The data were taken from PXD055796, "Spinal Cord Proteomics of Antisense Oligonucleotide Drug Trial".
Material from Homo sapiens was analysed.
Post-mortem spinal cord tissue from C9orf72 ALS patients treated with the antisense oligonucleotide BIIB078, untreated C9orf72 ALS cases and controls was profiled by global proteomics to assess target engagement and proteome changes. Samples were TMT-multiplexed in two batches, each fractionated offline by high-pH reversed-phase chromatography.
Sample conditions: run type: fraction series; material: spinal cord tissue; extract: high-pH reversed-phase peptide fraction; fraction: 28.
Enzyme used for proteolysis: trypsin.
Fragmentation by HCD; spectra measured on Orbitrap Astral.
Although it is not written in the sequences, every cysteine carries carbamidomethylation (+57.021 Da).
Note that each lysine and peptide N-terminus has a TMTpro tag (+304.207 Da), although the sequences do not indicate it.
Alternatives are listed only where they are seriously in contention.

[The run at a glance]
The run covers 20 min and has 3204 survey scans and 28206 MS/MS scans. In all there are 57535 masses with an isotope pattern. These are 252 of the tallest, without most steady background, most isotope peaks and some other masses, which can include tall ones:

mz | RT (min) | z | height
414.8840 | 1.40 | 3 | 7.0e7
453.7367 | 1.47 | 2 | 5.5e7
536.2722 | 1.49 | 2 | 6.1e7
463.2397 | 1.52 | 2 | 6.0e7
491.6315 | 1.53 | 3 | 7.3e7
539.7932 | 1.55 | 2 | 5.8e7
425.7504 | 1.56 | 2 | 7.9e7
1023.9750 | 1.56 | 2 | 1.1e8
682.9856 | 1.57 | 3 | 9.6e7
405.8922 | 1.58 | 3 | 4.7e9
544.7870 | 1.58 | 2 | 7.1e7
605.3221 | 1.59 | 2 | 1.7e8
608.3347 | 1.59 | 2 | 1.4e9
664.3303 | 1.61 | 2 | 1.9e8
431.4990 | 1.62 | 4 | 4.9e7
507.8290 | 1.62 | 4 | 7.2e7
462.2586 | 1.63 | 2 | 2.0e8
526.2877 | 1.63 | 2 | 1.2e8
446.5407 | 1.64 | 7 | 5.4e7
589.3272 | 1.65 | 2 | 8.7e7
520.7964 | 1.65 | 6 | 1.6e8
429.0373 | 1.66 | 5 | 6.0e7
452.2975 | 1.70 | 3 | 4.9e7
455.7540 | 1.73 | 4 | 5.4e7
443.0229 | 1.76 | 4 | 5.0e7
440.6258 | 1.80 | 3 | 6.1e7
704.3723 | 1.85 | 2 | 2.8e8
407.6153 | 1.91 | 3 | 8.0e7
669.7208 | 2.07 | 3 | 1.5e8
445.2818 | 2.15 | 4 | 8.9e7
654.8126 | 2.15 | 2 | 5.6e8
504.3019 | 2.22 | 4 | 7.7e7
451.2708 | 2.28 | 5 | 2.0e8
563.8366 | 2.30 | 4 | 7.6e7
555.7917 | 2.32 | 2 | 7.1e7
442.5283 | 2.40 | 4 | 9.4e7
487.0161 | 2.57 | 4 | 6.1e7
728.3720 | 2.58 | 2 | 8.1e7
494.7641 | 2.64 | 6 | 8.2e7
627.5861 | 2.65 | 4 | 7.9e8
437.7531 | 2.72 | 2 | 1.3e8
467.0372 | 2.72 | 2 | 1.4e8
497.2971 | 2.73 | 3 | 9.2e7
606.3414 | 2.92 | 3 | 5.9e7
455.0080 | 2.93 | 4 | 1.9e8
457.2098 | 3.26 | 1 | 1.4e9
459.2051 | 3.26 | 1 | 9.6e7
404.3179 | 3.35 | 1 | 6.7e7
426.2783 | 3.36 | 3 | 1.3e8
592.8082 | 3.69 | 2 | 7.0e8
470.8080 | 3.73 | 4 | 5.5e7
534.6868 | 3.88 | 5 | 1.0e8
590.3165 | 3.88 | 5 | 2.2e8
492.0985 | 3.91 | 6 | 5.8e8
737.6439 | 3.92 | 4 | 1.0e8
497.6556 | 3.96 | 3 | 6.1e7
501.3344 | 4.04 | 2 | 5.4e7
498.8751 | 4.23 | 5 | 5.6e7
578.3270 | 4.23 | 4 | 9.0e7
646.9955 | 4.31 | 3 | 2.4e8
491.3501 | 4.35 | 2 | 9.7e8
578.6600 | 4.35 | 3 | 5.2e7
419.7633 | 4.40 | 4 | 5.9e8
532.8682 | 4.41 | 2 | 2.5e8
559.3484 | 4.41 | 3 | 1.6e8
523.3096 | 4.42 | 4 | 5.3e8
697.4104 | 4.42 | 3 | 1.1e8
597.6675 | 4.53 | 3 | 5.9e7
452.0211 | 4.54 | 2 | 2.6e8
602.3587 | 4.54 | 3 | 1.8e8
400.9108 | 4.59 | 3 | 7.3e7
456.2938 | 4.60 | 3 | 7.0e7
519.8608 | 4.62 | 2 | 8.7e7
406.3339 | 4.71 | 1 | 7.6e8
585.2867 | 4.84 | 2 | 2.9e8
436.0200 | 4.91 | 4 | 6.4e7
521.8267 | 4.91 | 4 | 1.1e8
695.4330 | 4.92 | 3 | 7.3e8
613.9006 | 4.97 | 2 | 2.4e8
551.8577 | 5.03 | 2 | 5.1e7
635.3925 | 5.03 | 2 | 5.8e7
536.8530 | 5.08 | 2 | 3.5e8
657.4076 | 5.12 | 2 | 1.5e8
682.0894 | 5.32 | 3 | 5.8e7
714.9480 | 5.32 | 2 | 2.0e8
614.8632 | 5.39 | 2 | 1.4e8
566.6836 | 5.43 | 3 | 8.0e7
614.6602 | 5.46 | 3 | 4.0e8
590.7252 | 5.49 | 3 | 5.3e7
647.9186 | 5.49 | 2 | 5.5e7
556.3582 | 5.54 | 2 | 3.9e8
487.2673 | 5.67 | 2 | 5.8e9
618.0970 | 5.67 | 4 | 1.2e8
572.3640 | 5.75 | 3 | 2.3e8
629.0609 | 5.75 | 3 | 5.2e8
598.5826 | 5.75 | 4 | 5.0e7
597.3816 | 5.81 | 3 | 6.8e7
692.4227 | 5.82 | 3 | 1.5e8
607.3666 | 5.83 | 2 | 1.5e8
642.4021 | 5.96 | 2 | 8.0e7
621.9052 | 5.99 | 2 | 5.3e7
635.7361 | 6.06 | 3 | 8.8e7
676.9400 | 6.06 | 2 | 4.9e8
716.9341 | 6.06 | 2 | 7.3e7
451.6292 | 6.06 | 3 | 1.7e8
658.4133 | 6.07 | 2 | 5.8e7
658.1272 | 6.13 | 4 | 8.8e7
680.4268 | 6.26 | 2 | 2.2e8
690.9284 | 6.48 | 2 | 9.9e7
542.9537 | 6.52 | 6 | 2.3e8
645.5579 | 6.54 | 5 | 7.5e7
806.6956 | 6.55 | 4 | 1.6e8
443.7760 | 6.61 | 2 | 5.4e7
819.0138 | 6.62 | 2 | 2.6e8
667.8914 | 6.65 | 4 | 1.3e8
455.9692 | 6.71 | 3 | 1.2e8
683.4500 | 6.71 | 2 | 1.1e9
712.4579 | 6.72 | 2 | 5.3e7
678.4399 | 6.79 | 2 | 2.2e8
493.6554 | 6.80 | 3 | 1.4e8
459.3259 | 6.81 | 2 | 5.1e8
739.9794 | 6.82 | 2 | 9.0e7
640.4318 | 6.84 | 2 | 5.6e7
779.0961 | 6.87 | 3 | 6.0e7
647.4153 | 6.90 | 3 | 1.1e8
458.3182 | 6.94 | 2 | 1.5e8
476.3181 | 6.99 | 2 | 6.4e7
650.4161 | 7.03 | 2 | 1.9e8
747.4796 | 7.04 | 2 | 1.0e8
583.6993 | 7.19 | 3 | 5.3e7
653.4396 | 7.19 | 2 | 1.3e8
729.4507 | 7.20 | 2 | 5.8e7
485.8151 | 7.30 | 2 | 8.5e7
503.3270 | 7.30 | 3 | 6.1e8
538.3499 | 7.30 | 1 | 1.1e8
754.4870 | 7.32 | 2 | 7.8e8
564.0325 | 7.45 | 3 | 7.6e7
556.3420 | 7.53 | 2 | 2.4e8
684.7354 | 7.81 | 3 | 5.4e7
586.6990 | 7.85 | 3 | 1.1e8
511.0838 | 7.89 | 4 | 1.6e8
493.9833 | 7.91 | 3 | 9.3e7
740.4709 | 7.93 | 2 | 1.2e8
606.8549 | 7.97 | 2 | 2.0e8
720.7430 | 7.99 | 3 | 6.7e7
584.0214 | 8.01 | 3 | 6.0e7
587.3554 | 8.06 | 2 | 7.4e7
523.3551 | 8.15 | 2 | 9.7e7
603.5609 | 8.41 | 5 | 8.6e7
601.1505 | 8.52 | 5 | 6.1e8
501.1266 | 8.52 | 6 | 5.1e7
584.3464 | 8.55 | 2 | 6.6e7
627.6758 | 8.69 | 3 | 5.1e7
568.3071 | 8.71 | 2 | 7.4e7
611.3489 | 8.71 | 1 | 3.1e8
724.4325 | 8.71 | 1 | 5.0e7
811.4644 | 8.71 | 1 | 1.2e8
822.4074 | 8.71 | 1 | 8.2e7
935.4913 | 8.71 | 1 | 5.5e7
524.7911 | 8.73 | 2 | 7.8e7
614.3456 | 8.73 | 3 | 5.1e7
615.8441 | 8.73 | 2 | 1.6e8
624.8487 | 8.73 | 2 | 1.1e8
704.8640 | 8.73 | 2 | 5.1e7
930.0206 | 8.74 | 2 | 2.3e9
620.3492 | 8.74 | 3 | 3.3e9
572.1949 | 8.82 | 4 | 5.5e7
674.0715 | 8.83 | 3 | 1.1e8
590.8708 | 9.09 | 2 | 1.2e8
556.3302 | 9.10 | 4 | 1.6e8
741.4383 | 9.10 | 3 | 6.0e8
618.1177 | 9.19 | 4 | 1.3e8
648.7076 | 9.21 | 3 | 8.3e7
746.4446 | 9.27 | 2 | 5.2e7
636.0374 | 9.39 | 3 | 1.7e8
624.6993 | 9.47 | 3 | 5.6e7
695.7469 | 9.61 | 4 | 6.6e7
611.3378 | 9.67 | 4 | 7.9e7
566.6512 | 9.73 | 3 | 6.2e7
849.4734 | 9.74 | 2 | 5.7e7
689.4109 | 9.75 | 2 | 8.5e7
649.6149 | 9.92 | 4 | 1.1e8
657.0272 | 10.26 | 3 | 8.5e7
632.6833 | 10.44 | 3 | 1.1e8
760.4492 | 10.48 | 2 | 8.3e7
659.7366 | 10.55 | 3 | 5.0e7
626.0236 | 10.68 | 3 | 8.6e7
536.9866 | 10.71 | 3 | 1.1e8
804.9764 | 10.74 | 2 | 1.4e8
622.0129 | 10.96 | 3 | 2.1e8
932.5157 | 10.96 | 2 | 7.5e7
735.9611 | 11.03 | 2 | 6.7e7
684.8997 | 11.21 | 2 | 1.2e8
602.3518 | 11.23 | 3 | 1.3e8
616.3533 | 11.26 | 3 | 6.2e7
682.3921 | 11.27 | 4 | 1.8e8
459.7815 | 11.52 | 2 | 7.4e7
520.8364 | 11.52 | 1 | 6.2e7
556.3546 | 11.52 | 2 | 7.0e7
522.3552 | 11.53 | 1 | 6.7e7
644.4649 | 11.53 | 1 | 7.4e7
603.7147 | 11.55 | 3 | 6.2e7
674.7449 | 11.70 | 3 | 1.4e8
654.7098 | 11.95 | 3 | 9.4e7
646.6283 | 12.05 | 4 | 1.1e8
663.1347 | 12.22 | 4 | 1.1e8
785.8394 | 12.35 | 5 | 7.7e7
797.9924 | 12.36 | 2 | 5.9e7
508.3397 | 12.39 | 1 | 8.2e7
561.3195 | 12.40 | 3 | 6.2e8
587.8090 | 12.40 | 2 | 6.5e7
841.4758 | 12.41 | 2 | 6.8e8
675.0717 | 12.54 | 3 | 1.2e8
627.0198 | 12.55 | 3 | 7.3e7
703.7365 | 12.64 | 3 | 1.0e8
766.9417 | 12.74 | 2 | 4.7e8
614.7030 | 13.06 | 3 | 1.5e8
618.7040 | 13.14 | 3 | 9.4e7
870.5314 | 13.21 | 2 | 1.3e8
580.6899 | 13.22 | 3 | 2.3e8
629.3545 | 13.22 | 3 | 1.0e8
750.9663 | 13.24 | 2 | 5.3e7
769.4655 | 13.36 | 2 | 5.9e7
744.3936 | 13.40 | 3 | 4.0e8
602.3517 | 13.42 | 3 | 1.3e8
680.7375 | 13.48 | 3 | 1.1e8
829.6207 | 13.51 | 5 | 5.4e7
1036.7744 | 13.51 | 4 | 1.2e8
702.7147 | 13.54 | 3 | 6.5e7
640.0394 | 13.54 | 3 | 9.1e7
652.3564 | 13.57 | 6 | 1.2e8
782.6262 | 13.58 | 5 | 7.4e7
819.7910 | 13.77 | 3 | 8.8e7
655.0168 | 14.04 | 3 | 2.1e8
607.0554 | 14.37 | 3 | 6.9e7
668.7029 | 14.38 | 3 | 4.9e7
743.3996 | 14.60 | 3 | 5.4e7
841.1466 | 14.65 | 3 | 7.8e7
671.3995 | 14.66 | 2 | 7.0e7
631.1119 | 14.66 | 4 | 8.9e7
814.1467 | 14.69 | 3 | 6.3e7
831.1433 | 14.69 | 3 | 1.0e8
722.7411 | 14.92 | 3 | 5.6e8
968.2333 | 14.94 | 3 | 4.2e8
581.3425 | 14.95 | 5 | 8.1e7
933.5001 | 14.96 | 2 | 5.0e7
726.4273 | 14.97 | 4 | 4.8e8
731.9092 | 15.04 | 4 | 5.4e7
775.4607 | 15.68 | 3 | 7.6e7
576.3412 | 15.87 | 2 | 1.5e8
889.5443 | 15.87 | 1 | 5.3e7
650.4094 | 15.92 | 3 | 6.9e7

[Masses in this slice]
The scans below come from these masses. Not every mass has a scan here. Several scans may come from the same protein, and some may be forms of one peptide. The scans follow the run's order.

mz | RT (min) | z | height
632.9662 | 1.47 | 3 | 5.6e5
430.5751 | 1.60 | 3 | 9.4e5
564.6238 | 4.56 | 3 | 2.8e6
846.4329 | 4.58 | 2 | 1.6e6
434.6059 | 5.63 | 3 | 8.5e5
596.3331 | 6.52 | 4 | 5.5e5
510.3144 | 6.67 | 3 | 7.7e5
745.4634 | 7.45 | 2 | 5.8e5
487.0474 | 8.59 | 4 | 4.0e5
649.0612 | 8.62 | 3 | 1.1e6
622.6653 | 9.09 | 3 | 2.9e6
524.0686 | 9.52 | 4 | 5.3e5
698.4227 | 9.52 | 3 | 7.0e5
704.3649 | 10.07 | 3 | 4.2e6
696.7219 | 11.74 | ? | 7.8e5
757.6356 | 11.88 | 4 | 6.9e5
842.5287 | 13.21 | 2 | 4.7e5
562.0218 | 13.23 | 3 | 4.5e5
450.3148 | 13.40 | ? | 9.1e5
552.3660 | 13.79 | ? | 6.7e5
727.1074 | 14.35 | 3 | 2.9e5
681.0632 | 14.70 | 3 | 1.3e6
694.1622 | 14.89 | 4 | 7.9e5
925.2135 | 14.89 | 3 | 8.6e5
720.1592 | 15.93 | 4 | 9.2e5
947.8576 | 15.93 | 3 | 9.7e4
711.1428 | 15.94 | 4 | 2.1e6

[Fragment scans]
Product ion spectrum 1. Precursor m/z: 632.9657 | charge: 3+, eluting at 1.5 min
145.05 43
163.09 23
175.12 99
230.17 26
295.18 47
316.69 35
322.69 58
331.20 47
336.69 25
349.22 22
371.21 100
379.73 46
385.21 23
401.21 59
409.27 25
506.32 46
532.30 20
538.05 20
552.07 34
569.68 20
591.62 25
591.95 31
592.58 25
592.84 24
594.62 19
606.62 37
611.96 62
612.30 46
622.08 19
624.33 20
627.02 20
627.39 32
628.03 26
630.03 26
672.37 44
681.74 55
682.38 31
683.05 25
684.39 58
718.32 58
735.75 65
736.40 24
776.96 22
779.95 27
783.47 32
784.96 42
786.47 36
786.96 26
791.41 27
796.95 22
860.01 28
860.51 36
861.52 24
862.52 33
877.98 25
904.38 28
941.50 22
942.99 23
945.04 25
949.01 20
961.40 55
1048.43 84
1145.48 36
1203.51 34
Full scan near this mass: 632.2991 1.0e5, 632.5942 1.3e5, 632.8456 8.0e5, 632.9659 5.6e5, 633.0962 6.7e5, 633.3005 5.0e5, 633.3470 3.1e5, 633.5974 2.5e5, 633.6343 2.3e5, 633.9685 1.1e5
Putative peptide: SRM[+15.9949]GPSGGEGMEPER (99%)
From: LIM and SH3 domain protein 1 (LASP1, Q14847)
Ions assigned: 175.12 [y1 +R] | 401.21 [y3 +PE] | 718.32 [y6 +GME] | 904.38 [y8 +GE] | 961.40 [y9 +G] | 1048.43 [y10 +S] | 1145.48 [y11 +P]

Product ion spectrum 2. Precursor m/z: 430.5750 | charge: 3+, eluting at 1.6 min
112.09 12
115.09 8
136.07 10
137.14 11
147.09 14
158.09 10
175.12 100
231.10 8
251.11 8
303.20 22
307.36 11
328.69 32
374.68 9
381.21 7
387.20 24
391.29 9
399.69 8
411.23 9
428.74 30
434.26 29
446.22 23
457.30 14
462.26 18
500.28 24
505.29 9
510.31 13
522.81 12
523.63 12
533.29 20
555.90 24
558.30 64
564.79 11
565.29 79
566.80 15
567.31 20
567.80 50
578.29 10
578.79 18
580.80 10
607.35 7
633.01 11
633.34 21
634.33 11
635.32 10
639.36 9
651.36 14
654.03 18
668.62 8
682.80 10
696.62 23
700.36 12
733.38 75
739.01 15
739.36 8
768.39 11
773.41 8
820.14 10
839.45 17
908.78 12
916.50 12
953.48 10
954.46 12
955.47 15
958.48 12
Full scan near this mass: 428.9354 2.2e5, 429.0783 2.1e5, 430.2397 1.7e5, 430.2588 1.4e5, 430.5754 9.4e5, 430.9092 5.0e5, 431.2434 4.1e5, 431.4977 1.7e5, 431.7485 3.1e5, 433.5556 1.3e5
Putative peptide: EAERLPDR (99%)
From: Microtubule-associated protein 1A (MAP1A, P78559)
Ions assigned: 175.12 [y1 +R] | 387.20 [y3 +PD] | 500.28 [y4 +L] | 328.69 [y5++ +R] | 428.74 [y7++ +AE] | 434.26 [b1 +E] | 505.29 [b2 +A] | 634.33 [b3 +E] | 558.30 [b7++] | 158.09 [y1-NH3] | 639.36 [y5-NH3] | 768.39 [y6-NH3] | 773.41 [b4-NH3] | 112.09 [imm. R-NH3]

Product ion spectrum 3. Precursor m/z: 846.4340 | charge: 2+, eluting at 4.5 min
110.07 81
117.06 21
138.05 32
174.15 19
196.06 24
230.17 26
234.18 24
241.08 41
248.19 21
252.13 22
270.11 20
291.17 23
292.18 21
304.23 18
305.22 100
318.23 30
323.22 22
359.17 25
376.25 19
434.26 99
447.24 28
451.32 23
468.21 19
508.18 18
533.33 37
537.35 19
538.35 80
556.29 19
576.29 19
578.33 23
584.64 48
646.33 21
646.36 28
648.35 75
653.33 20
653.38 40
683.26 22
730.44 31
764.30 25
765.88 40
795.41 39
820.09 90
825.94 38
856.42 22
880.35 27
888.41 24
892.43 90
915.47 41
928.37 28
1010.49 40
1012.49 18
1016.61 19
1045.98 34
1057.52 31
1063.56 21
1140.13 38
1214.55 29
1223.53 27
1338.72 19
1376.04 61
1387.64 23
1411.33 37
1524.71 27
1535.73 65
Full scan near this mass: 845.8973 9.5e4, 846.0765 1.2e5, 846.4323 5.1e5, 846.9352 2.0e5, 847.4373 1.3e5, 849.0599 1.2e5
Putative peptide: EVDEDFDSK (99%)
From: EF-hand domain-containing protein D2 (EFHD2, Q96C19)
Ions assigned: 451.32 [y1 +K] | 538.35 [y2 +S] | 653.38 [y3 +D] | 915.47 [y5 +DF] | 434.26 [b1 +E] | 533.33 [b2 +V] | 648.35 [b3 +D] | 892.43 [b5 +ED] | 1223.53 [b8-H2O] | 305.22 [tag ion]

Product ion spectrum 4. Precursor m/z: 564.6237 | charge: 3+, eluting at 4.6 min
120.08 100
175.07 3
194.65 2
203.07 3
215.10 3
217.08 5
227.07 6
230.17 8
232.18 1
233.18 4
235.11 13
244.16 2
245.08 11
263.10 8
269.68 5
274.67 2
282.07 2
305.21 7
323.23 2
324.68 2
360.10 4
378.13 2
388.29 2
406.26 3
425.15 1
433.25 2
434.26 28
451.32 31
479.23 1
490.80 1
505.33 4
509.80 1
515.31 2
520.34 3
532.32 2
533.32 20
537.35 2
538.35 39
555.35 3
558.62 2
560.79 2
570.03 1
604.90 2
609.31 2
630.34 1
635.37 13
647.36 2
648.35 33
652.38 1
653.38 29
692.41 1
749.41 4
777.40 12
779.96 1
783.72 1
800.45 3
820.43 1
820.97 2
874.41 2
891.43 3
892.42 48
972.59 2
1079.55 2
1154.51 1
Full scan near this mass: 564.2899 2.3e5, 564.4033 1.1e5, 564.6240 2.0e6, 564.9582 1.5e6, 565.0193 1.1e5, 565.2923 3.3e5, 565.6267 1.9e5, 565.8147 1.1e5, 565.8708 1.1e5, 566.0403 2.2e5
The same neutral mass as scan 3, at another charge and at about the same time. Shared peaks include that scan's b1, b2, b3, b5, y1, y2 and y3.
Putative peptide: EVDEDFDSK (99%)
From: EF-hand domain-containing protein D2 (EFHD2, Q96C19)
Ions assigned: 451.32 [y1 +K] | 538.35 [y2 +S] | 269.68 [y2++] | 653.38 [y3 +D] | 800.45 [y4 +F] | 434.26 [b1 +E] | 533.32 [b2 +V] | 648.35 [b3 +D] | 777.40 [b4 +E] | 892.42 [b5 +D] | 1154.51 [b7 +FD] | 520.34 [y2-H2O] | 635.37 [y3-H2O] | 515.31 [b2-H2O] | 630.34 [b3-H2O] | 874.41 [b5-H2O] | 406.26 [a1] | 505.33 [a2] | 558.62 [precursor-H2O+++] | 175.07 [int DS-CO] | 203.07 [int DS] | 215.10 [int VD] | 217.08 [int DE-CO] | 227.07 [int DE-H2O] | 235.11 [int DF-CO] | 245.08 [int DE] | 263.10 [int DF] | 360.10 [int DED] | 378.13 [int DFD] | 120.08 [imm. F] | 305.21 [tag ion]

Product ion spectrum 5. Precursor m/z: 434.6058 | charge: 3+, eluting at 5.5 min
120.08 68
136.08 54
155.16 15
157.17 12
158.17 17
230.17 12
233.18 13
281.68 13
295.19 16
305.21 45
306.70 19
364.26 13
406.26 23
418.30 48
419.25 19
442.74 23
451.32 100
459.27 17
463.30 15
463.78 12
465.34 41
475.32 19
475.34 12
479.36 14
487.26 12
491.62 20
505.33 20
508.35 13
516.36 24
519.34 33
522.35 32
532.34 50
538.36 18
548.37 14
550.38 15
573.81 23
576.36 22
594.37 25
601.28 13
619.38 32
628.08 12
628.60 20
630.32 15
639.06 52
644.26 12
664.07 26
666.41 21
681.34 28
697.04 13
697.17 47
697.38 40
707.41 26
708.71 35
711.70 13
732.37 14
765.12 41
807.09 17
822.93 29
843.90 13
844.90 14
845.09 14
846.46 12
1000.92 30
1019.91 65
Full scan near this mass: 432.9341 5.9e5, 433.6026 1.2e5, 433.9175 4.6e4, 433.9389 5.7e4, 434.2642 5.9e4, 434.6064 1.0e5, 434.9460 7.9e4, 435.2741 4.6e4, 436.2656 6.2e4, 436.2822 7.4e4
Putative peptide: no peptide assigned

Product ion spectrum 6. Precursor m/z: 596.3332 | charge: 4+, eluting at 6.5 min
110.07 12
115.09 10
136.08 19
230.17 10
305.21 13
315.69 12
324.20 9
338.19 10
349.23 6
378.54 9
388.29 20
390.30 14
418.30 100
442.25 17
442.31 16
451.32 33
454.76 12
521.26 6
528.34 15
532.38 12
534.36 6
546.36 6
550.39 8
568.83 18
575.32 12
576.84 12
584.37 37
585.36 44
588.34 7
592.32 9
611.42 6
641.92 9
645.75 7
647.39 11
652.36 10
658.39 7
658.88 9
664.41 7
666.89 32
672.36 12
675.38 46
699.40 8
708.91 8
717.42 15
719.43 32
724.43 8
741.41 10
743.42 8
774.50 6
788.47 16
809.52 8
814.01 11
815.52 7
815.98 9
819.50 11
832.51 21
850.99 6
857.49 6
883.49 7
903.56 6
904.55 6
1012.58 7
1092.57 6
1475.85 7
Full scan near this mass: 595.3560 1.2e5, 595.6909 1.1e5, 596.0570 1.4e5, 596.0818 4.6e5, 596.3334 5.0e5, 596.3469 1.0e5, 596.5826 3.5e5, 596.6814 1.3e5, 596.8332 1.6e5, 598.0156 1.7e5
Putative peptide: LPCICTYNGDKK via the M+1 peak (99%)
From: Striatin-3 (STRN3, Q13033)
Ions assigned: 451.32 [y1 +K] | 442.31 [y2++ +K] | 528.34 [y4++ +GD] | 585.36 [y5++ +N] | 666.89 [y6++ +Y] | 717.42 [y7++ +T] | 418.30 [b1 +L] | 675.38 [b3 +PC] | 788.47 [b4 +I] | 576.84 [y5-NH3++] | 658.39 [y6-NH3++] | 708.91 [y7-NH3++] | 390.30 [a1] | 647.39 [a3] | 136.08 [imm. Y] | 305.21 [tag ion]

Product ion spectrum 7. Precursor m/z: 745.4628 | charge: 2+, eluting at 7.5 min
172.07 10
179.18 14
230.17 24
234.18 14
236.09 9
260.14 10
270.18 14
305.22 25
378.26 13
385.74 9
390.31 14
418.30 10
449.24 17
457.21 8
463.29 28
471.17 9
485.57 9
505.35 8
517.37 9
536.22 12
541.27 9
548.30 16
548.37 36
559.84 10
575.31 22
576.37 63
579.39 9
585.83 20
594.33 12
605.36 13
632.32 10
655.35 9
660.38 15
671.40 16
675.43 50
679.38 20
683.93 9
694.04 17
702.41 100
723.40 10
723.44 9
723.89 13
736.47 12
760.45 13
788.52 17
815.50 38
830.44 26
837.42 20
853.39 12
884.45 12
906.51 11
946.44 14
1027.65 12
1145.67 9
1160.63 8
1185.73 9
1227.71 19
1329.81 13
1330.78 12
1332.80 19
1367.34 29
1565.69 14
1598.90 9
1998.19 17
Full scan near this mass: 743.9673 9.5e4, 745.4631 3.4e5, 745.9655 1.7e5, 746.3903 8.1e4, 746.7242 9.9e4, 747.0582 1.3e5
Putative peptide: TGIVLPN[-17.0265]GK (50%); something else (50%)
From: Microtubule-associated protein 1A (MAP1A, P78559), if the peptide is right
Ions assigned: 605.36 [y3 +N[-17.0265]GK] | 702.41 [y4 +P] | 815.50 [y5 +L] | 1027.65 [y7 +IV] | 463.29 [b2 +TG] | 576.37 [b3 +I] | 675.43 [b4 +V] | 788.52 [b5 +L] | 378.26 [a1] | 548.37 [a3] | 736.47 [precursor-H2O++] | 270.18 [int GIV] | 305.22 [tag ion]

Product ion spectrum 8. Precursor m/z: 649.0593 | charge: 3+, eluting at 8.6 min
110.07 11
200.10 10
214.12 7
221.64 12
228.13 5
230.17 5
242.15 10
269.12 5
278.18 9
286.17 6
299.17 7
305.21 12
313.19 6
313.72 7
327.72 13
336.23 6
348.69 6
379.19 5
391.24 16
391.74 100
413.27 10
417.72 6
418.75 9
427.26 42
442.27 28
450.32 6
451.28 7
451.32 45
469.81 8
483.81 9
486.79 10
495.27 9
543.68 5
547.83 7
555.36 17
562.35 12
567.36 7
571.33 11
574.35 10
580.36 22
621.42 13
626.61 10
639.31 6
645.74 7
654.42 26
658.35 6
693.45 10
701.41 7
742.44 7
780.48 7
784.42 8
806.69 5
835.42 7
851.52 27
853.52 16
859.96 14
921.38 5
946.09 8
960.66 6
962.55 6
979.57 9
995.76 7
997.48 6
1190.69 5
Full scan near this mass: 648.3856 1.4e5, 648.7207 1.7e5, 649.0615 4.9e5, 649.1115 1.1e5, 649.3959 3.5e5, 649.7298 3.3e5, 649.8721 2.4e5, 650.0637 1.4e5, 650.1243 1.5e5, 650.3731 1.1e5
Putative peptide: HLVQALQASLEK (99%)
From: Golgin subfamily A member 3 (GOLGA3, Q08378)
Ions assigned: 451.32 [y1 +K] | 580.36 [y2 +E] | 693.45 [y3 +L] | 780.48 [y4 +S] | 851.52 [y5 +A] | 979.57 [y6 +Q] | 442.27 [b1 +H] | 221.64 [b1++] | 555.36 [b2 +L] | 278.18 [b2++] | 654.42 [b3 +V] | 327.72 [b3++] | 391.74 [b4++ +Q] | 853.52 [b5 +A] | 427.26 [b5++] | 483.81 [b6++ +L] | 547.83 [b7++ +Q] | 562.35 [y2-H2O] | 962.55 [y6-NH3] | 418.75 [b5-NH3++] | 574.35 [b8-H2O++] | 200.10 [int QA] | 228.13 [int VQ] | 242.15 [int LQ] | 299.17 [int VQA] | 313.19 [int QAL] | 110.07 [imm. H] | 305.21 [tag ion]

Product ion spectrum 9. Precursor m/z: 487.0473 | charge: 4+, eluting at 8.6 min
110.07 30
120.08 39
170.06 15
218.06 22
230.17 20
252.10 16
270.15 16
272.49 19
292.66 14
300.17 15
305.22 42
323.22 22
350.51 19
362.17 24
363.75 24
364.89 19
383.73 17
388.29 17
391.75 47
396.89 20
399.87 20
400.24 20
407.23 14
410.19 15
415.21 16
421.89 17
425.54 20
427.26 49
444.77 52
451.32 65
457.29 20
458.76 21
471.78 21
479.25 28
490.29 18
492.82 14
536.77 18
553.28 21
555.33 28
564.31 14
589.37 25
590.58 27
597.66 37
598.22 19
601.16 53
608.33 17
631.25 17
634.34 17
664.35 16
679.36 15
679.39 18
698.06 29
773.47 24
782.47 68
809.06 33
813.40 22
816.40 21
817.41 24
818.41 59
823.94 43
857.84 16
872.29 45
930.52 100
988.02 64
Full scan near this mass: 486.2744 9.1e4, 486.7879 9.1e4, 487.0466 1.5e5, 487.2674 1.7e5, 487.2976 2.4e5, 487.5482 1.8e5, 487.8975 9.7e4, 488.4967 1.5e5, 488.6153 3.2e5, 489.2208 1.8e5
Same neutral mass as scan 8, at another charge and at about the same time. The peaks in common include that scan's b4++, b5++ and y1.
Putative peptide: HLVQALQASLEK (90%)
From: Golgin subfamily A member 3 (GOLGA3, Q08378)
Ions assigned: 451.32 [y1 +K] | 490.29 [y6++] | 782.47 [b4] | 391.75 [b4++] | 427.26 [b5++ +A] | 110.07 [imm. H] | 305.22 [tag ion]

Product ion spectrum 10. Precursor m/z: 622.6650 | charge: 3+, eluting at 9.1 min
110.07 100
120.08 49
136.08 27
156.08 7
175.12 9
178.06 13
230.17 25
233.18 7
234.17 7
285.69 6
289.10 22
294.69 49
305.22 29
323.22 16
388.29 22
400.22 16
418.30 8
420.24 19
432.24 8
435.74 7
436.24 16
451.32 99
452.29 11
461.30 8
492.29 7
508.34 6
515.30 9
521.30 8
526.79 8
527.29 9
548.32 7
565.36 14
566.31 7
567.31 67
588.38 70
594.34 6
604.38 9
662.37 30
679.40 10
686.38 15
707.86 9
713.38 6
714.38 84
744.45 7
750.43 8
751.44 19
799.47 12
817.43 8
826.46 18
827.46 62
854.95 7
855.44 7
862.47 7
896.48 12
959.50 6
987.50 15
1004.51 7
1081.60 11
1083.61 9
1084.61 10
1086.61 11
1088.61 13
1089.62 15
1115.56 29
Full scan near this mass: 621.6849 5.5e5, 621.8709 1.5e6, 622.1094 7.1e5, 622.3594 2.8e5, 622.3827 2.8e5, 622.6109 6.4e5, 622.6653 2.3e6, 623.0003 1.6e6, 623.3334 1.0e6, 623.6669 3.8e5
Putative peptide: FDFLCQYHK (99%)
From: Obg-like ATPase 1 (OLA1, Q9NTK5)
Ions assigned: 451.32 [y1 +K] | 588.38 [y2 +H] | 294.69 [y2++] | 751.44 [y3 +Y] | 707.86 [y8++] | 452.29 [b1 +F] | 567.31 [b2 +D] | 714.38 [b3 +F] | 827.46 [b4 +L] | 987.50 [b5 +C] | 1115.56 [b6 +Q] | 862.47 [y4-NH3] | 686.38 [a3] | 799.47 [a4] | 959.50 [a5] | 289.10 [int CQ] | 110.07 [imm. H] | 120.08 [imm. F] | 136.08 [imm. Y] | 305.22 [tag ion]

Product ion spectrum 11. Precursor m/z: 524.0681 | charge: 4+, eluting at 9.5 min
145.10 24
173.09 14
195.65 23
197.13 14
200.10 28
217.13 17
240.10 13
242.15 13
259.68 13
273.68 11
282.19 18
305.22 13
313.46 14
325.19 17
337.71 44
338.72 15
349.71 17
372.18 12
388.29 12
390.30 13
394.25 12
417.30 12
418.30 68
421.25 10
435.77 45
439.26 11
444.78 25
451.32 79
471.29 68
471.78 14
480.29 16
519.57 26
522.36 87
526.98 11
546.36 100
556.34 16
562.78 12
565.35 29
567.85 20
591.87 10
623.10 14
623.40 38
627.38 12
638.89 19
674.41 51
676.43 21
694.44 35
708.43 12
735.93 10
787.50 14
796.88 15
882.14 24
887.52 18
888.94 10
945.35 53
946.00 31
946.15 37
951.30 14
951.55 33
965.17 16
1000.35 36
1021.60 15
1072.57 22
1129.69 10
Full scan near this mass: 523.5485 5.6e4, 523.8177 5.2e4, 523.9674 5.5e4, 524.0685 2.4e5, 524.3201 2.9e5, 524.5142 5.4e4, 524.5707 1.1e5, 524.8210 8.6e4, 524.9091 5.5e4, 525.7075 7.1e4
Putative peptide: IQQLTALGAAQATAK (99%)
From: Prefoldin subunit 5 (PFDN5, Q99471)
Ions assigned: 451.32 [y1 +K] | 522.36 [y2 +A] | 623.40 [y3 +T] | 694.44 [y4 +A] | 1021.60 [y8] | 567.85 [y9++ +L] | 418.30 [b1 +I] | 546.36 [b2 +Q] | 674.41 [b3 +Q] | 787.50 [b4 +L] | 1129.69 [b8] | 676.43 [y4-H2O] | 338.72 [y4-H2O++] | 390.30 [a1] | 519.57 [precursor-H2O++++] | 200.10 [int GAA] | 242.15 [int ALG] | 372.18 [int AQAT] | 305.22 [tag ion]

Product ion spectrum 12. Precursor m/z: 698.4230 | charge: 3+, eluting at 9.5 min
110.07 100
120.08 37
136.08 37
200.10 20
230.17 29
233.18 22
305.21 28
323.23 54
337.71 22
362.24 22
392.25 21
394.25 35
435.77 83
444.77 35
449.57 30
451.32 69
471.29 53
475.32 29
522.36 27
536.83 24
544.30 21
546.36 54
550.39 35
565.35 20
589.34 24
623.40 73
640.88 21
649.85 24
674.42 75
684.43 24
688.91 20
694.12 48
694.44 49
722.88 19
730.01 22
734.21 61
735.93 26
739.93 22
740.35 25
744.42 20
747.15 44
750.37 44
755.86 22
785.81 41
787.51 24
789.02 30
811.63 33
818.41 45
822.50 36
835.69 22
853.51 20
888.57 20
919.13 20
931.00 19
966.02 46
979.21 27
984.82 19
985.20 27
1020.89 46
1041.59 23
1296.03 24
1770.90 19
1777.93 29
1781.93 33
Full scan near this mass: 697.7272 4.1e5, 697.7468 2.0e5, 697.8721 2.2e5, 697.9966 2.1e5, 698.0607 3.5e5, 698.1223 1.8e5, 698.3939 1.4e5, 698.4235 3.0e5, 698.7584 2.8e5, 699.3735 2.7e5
Same neutral mass as scan 11, at another charge and at about the same time. Recurring here: scan 11's b2, b3, b4, y1, y2, y3 and y4.
Putative peptide: IQQLTALGAAQATAK (99%)
From: Prefoldin subunit 5 (PFDN5, Q99471)
Ions assigned: 451.32 [y1 +K] | 522.36 [y2 +A] | 623.40 [y3 +T] | 694.44 [y4 +A] | 822.50 [y5 +Q] | 546.36 [b2 +IQ] | 674.42 [b3 +Q] | 787.51 [b4 +L] | 305.21 [tag ion]

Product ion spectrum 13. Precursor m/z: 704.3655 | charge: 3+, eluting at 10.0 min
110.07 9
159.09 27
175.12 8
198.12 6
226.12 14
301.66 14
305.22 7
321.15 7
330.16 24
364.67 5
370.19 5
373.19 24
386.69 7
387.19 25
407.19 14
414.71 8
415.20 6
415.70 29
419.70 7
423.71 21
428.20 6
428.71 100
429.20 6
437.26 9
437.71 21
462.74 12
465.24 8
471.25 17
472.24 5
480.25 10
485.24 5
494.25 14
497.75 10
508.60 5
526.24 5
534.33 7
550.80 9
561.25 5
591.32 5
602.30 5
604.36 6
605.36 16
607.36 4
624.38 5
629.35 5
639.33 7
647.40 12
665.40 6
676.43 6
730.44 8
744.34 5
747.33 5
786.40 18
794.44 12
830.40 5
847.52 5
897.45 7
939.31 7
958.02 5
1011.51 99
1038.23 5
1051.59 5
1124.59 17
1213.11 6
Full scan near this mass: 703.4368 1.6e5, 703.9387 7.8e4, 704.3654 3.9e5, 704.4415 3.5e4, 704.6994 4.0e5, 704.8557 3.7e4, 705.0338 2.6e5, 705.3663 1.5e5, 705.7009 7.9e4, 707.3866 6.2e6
Putative peptide: CHGNTLLPQFLGMYR (99%)
From: Phosphatidylinositol 5-phosphate 4-kinase type-2 beta (PIP4K2B, P78356) (or a close relative)
Ions assigned: 175.12 [y1 +R] | 526.24 [y4 +GMY] | 639.33 [y5 +L] | 786.40 [y6 +F] | 1011.51 [y8 +PQ] | 1124.59 [y9 +L] | 465.24 [b1 +C] | 602.30 [b2 +H] | 301.66 [b2++] | 330.16 [b3++ +G] | 387.19 [b4++ +N] | 437.71 [b5++ +T] | 494.25 [b6++ +L] | 550.80 [b7++ +L] | 321.15 [y2-NH3] | 897.45 [y7-NH3] | 497.75 [y8-NH3++] | 428.71 [b5-H2O++] | 429.20 [b5-NH3++] | 485.24 [b6-H2O++] | 198.12 [int PQ-CO] | 226.12 [int PQ] | 373.19 [int PQF] | 110.07 [imm. H]

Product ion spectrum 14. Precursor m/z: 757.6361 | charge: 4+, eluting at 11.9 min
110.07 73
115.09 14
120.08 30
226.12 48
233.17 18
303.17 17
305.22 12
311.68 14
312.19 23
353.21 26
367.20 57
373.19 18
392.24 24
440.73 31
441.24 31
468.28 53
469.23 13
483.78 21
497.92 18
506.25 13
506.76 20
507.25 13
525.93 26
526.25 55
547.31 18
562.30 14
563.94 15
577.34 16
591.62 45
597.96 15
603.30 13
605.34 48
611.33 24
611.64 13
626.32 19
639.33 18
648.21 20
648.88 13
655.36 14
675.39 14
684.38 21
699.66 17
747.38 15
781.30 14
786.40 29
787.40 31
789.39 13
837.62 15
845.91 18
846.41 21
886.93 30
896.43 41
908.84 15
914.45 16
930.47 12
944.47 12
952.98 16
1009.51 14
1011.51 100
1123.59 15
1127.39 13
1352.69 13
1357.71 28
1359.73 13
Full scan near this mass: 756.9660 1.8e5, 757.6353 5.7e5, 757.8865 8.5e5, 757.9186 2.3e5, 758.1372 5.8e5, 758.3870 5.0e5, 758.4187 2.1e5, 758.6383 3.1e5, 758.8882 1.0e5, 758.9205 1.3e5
Compared with scan 13, this peptide measures about 916.44 Da heavier. Recurring here: that scan's y4, y5, y6 and y8.
Putative peptide: YHQFIVECHGNTLLPQFLGMYR (99%)
From: Phosphatidylinositol 5-phosphate 4-kinase type-2 beta (PIP4K2B, P78356)
Ions assigned: 469.23 [y3 +MYR] | 526.25 [y4 +G] | 639.33 [y5 +L] | 786.40 [y6 +F] | 914.45 [y7 +Q] | 1011.51 [y8 +P] | 506.25 [y8++] | 468.28 [b1 +Y] | 605.34 [b2 +H] | 303.17 [b2++] | 367.20 [b3++ +Q] | 440.73 [b4++ +F] | 611.33 [b7++ +IVE] | 525.93 [b10+++ +CHG] | 563.94 [b11+++ +N] | 886.93 [b12-H2O++] | 577.34 [a2] | 226.12 [int PQ] | 110.07 [imm. H] | 120.08 [imm. F] | 441.24 [b4++ isotope]

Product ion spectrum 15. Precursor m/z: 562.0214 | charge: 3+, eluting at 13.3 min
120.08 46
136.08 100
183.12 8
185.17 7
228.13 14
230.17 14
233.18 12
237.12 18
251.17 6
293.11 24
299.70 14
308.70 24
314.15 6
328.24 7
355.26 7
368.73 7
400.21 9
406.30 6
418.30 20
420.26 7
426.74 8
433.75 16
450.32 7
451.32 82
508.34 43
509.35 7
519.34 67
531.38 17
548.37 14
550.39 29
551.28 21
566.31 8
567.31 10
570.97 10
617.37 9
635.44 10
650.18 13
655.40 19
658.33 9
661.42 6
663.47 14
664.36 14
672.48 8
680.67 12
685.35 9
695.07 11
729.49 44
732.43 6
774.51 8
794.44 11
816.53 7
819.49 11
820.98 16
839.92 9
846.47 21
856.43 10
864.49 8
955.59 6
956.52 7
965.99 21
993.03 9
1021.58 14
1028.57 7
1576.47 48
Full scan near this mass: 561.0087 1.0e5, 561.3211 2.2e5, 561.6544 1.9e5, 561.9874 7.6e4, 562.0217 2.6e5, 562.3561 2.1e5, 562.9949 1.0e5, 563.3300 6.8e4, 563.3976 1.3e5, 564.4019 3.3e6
Putative peptide: LTPLYELVK (99%)
From: Complement component C7 (C7, P10643)
Ions assigned: 451.32 [y1 +K] | 550.39 [y2 +V] | 663.47 [y3 +L] | 955.59 [y5 +YE] | 418.30 [b1 +L] | 519.34 [b2 +T] | 729.49 [b4 +PL] | 1021.58 [b6 +YE] | 774.51 [y4-H2O] | 136.08 [imm. Y]

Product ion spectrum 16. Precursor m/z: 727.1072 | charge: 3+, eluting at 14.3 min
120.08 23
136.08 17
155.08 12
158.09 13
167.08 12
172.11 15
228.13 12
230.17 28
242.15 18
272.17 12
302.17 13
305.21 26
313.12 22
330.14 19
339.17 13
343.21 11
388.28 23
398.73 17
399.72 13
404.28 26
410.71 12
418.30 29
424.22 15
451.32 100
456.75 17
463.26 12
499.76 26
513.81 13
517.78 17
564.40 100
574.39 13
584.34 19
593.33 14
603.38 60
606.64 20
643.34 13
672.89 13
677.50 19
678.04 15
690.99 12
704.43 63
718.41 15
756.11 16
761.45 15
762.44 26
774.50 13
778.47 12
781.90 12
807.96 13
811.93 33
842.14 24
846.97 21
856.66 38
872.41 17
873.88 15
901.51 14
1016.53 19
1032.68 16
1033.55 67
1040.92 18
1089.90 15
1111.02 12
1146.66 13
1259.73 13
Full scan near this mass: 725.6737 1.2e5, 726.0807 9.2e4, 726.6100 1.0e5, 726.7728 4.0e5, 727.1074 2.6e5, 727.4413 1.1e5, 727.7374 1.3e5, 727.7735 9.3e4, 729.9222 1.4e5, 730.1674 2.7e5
Putative peptide: LN[+0.9840]ATGRDLLQNLLK via the M+1 peak (80%); LNATGRDLLQN[+0.9840]LLK via the M+1 peak (5%); something else (15%)
From: Cyclin-dependent kinase 5 (CDK5, Q00535)
Ions assigned for the leading candidate: 451.32 [y1 +K] | 564.40 [y2 +L] | 677.50 [y3 +L] | 1032.68 [y6 +LQN] | 418.30 [b1 +L] | 762.44 [b5] | 1033.55 [b7 +RD] | 1146.66 [b8 +L] | 1259.73 [b9 +L] | 807.96 [b12++ +QNL] | 774.50 [y4-NH3] | 901.51 [b6-NH3] | 1016.53 [b7-NH3] | 305.21 [tag ion]

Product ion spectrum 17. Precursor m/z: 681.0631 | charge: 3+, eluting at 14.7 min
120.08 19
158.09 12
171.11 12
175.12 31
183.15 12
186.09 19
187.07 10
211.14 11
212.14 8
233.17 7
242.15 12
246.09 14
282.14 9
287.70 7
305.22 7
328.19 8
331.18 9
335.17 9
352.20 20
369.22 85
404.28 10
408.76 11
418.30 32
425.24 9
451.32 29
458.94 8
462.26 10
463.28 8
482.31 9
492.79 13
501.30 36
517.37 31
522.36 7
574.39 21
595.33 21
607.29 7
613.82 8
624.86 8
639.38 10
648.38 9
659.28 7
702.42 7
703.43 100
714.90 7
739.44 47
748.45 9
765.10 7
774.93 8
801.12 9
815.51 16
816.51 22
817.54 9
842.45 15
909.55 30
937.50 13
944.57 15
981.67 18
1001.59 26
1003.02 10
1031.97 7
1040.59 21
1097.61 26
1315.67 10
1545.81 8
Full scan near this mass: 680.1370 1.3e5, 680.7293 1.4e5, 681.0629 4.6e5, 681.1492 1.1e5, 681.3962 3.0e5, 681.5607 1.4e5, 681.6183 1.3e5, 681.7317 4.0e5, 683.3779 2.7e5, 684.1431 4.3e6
Putative peptide: LVGELQGMGLGSLLPPR (99%)
From: Tumor necrosis factor alpha-induced protein 2 (TNFAIP2, Q03169)
Ions assigned: 175.12 [y1 +R] | 369.22 [y3 +PP] | 482.31 [y4 +L] | 739.44 [y7 +GSL] | 909.55 [y9 +GL] | 1040.59 [y10 +M] | 1097.61 [y11 +G] | 418.30 [b1 +L] | 517.37 [b2 +V] | 574.39 [b3 +G] | 703.43 [b4 +E] | 816.51 [b5 +L] | 944.57 [b6 +Q] | 1001.59 [b7 +G] | 158.09 [y1-NH3] | 352.20 [y3-NH3] | 171.11 [int GL] | 183.15 [int LP-CO] | 186.09 [int QG] | 187.07 [int GE] | 211.14 [int LP] | 242.15 [int LQ] | 246.09 [int GMG] | 305.22 [tag ion]

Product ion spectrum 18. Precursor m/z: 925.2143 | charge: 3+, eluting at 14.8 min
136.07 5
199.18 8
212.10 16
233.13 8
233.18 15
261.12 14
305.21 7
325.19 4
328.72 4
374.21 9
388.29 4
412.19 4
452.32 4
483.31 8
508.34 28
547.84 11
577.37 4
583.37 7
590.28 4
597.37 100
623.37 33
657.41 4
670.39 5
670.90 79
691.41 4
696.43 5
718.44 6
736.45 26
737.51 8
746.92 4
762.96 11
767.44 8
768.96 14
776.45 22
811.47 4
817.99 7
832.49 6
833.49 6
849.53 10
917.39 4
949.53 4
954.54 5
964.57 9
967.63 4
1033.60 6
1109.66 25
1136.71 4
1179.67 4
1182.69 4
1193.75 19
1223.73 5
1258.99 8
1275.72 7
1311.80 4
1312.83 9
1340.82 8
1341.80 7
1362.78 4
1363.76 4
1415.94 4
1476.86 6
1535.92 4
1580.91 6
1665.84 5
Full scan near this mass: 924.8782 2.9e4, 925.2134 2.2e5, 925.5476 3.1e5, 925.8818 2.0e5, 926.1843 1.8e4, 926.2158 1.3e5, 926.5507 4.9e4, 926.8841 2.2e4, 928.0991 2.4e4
Putative peptide: KLDLDFPNLPYLLDGK (99%)
From: Glutathione S-transferase Mu 3 (GSTM3, P21266)
Ions assigned: 508.34 [y2 +GK] | 623.37 [y3 +D] | 736.45 [y4 +L] | 849.53 [y5 +L] | 1109.66 [y7 +PY] | 1580.91 [y11] | 737.51 [b1 +K] | 483.31 [b3++ +LD] | 1193.75 [b5 +LD] | 597.37 [b5++] | 1340.82 [b6 +F] | 670.90 [b6++] | 776.45 [b8++ +PN] | 718.44 [y4-H2O] | 767.44 [b8-H2O++] | 954.54 [b11-NH3++] | 212.10 [int PN] | 233.13 [int PY-CO] | 261.12 [int PY] | 325.19 [int PNL] | 374.21 [int LPY] | 136.07 [imm. Y] | 305.21 [tag ion]

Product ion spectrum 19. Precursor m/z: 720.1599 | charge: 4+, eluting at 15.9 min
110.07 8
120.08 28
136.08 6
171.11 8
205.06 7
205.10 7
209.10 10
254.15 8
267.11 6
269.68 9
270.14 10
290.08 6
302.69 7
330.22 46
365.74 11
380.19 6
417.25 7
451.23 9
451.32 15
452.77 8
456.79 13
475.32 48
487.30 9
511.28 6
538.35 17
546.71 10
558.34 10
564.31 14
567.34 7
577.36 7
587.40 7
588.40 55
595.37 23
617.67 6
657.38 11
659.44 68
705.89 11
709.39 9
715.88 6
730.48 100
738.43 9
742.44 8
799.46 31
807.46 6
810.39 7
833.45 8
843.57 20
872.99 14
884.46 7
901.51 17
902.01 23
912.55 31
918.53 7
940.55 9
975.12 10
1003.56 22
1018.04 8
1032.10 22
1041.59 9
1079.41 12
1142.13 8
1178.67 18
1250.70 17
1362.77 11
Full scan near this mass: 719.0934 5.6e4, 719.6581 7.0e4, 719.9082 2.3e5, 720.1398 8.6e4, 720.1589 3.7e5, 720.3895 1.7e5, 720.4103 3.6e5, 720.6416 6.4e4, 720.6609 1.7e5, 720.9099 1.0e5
Putative peptide: unknown

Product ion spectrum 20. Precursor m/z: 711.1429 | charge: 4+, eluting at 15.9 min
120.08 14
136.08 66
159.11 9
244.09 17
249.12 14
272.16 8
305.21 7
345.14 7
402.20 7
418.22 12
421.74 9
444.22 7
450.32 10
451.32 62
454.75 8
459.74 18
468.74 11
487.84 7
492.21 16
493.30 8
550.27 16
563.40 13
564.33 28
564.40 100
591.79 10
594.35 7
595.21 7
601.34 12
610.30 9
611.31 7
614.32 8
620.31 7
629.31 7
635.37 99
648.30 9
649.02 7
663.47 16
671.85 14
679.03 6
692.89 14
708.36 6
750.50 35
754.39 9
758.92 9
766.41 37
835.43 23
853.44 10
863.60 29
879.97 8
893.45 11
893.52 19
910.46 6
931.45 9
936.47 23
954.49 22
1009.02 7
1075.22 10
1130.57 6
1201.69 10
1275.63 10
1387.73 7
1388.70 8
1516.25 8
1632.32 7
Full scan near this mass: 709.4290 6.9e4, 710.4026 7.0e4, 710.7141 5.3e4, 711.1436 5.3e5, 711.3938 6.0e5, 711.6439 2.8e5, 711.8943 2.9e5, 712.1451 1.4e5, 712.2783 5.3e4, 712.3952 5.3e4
Putative peptide: STAAMSTYTGIFTDQVLSVLK (99%)
From: Apolipoprotein C-II (APOC2, P02655)
Ions assigned: 451.32 [y1 +K] | 564.40 [y2 +L] | 663.47 [y3 +V] | 750.50 [y4 +S] | 863.60 [y5 +L] | 493.30 [b2 +ST] | 564.33 [b3 +A] | 635.37 [b4 +A] | 766.41 [b5 +M] | 853.44 [b6 +S] | 954.49 [b7 +T] | 1275.63 [b10 +YTG] | 1388.70 [b11 +I] | 835.43 [b6-H2O] | 936.47 [b7-H2O] | 244.09 [int DQ] | 249.12 [int FT] | 272.16 [int TGI] | 345.14 [int TDQ] | 492.21 [int FTDQ] | 120.08 [imm. F] | 136.08 [imm. Y] | 305.21 [tag ion]

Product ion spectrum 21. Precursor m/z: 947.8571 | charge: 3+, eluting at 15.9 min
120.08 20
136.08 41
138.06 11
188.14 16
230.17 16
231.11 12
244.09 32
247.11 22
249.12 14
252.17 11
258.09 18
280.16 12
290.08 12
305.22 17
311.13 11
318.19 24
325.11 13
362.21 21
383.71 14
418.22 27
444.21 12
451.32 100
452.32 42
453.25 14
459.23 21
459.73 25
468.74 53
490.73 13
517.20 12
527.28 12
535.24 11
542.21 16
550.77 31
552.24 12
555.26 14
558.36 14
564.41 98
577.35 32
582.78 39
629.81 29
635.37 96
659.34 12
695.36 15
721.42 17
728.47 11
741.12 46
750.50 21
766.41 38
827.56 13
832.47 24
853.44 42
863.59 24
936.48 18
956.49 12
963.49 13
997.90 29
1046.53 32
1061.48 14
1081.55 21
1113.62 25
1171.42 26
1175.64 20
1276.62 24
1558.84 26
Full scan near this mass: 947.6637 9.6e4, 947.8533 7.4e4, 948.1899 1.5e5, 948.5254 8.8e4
The same neutral mass as scan 20, at another charge and at about the same time. Recurring here: scan 20's b4, b5, b6, y1, y2, y4 and y5.
Putative peptide: STAAMSTYTGIFTDQVLSVLK (90%)
From: Apolipoprotein C-II (APOC2, P02655)
Ions assigned: 451.32 [y1 +K] | 564.41 [y2 +L] | 750.50 [y4 +SV] | 863.59 [y5 +L] | 635.37 [b4] | 766.41 [b5 +M] | 853.44 [b6 +S] | 936.48 [b7-H2O] | 362.21 [int IFT] | 444.21 [int TDQV] | 120.08 [imm. F] | 136.08 [imm. Y] | 305.22 [tag ion]

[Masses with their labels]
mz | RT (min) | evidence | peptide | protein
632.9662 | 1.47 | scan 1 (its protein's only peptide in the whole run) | SRM[+15.9949]GPSGGEGMEPER | LASP1 (rests on one peptide)
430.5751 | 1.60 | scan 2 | EAERLPDR | MAP1A
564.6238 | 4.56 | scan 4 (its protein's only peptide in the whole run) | EVDEDFDSK | EFHD2 (rests on one peptide)
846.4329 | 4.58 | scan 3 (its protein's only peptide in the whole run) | EVDEDFDSK | EFHD2 (rests on one peptide)
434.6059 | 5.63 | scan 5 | not assigned | -
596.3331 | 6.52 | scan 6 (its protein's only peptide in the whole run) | LPCICTYNGDKK via the M+1 peak | STRN3 (rests on one peptide)
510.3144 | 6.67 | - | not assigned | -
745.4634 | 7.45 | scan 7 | TGIVLPN[-17.0265]GK (only a guess) | MAP1A, if the peptide is right
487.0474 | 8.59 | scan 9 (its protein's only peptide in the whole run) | HLVQALQASLEK | GOLGA3 (rests on one peptide)
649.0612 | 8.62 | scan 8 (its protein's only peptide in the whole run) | HLVQALQASLEK | GOLGA3 (rests on one peptide)
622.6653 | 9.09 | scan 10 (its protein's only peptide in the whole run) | FDFLCQYHK | OLA1 (rests on one peptide)
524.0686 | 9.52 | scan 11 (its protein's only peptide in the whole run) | IQQLTALGAAQATAK | PFDN5 (rests on one peptide)
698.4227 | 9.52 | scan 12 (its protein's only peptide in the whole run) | IQQLTALGAAQATAK | PFDN5 (rests on one peptide)
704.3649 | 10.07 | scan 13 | CHGNTLLPQFLGMYR | PIP4K2B (or a close relative)
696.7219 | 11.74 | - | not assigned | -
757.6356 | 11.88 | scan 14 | YHQFIVECHGNTLLPQFLGMYR | PIP4K2B
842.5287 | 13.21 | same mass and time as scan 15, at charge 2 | LTPLYELVK | C7
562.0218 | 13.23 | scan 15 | LTPLYELVK | C7
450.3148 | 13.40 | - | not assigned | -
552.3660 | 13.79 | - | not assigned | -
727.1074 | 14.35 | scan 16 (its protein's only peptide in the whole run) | LN[+0.9840]ATGRDLLQNLLK via the M+1 peak (uncertain) | CDK5 (rests on one peptide)
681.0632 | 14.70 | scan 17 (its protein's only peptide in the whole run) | LVGELQGMGLGSLLPPR | TNFAIP2 (rests on one peptide)
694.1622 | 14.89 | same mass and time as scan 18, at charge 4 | KLDLDFPNLPYLLDGK | GSTM3
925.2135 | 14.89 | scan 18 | KLDLDFPNLPYLLDGK | GSTM3
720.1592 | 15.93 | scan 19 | not assigned | -
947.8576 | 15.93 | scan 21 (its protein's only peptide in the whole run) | STAAMSTYTGIFTDQVLSVLK | APOC2 (rests on one peptide)
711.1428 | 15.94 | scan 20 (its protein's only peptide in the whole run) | STAAMSTYTGIFTDQVLSVLK | APOC2 (rests on one peptide)

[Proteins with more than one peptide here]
- Scans 13 and 14: 2 peptides of Phosphatidylinositol 5-phosphate 4-kinase type-2 beta (PIP4K2B, P78356). These scans cover residues 167-188 of its 416 residues. 1 of the peptides could also come from a close relative.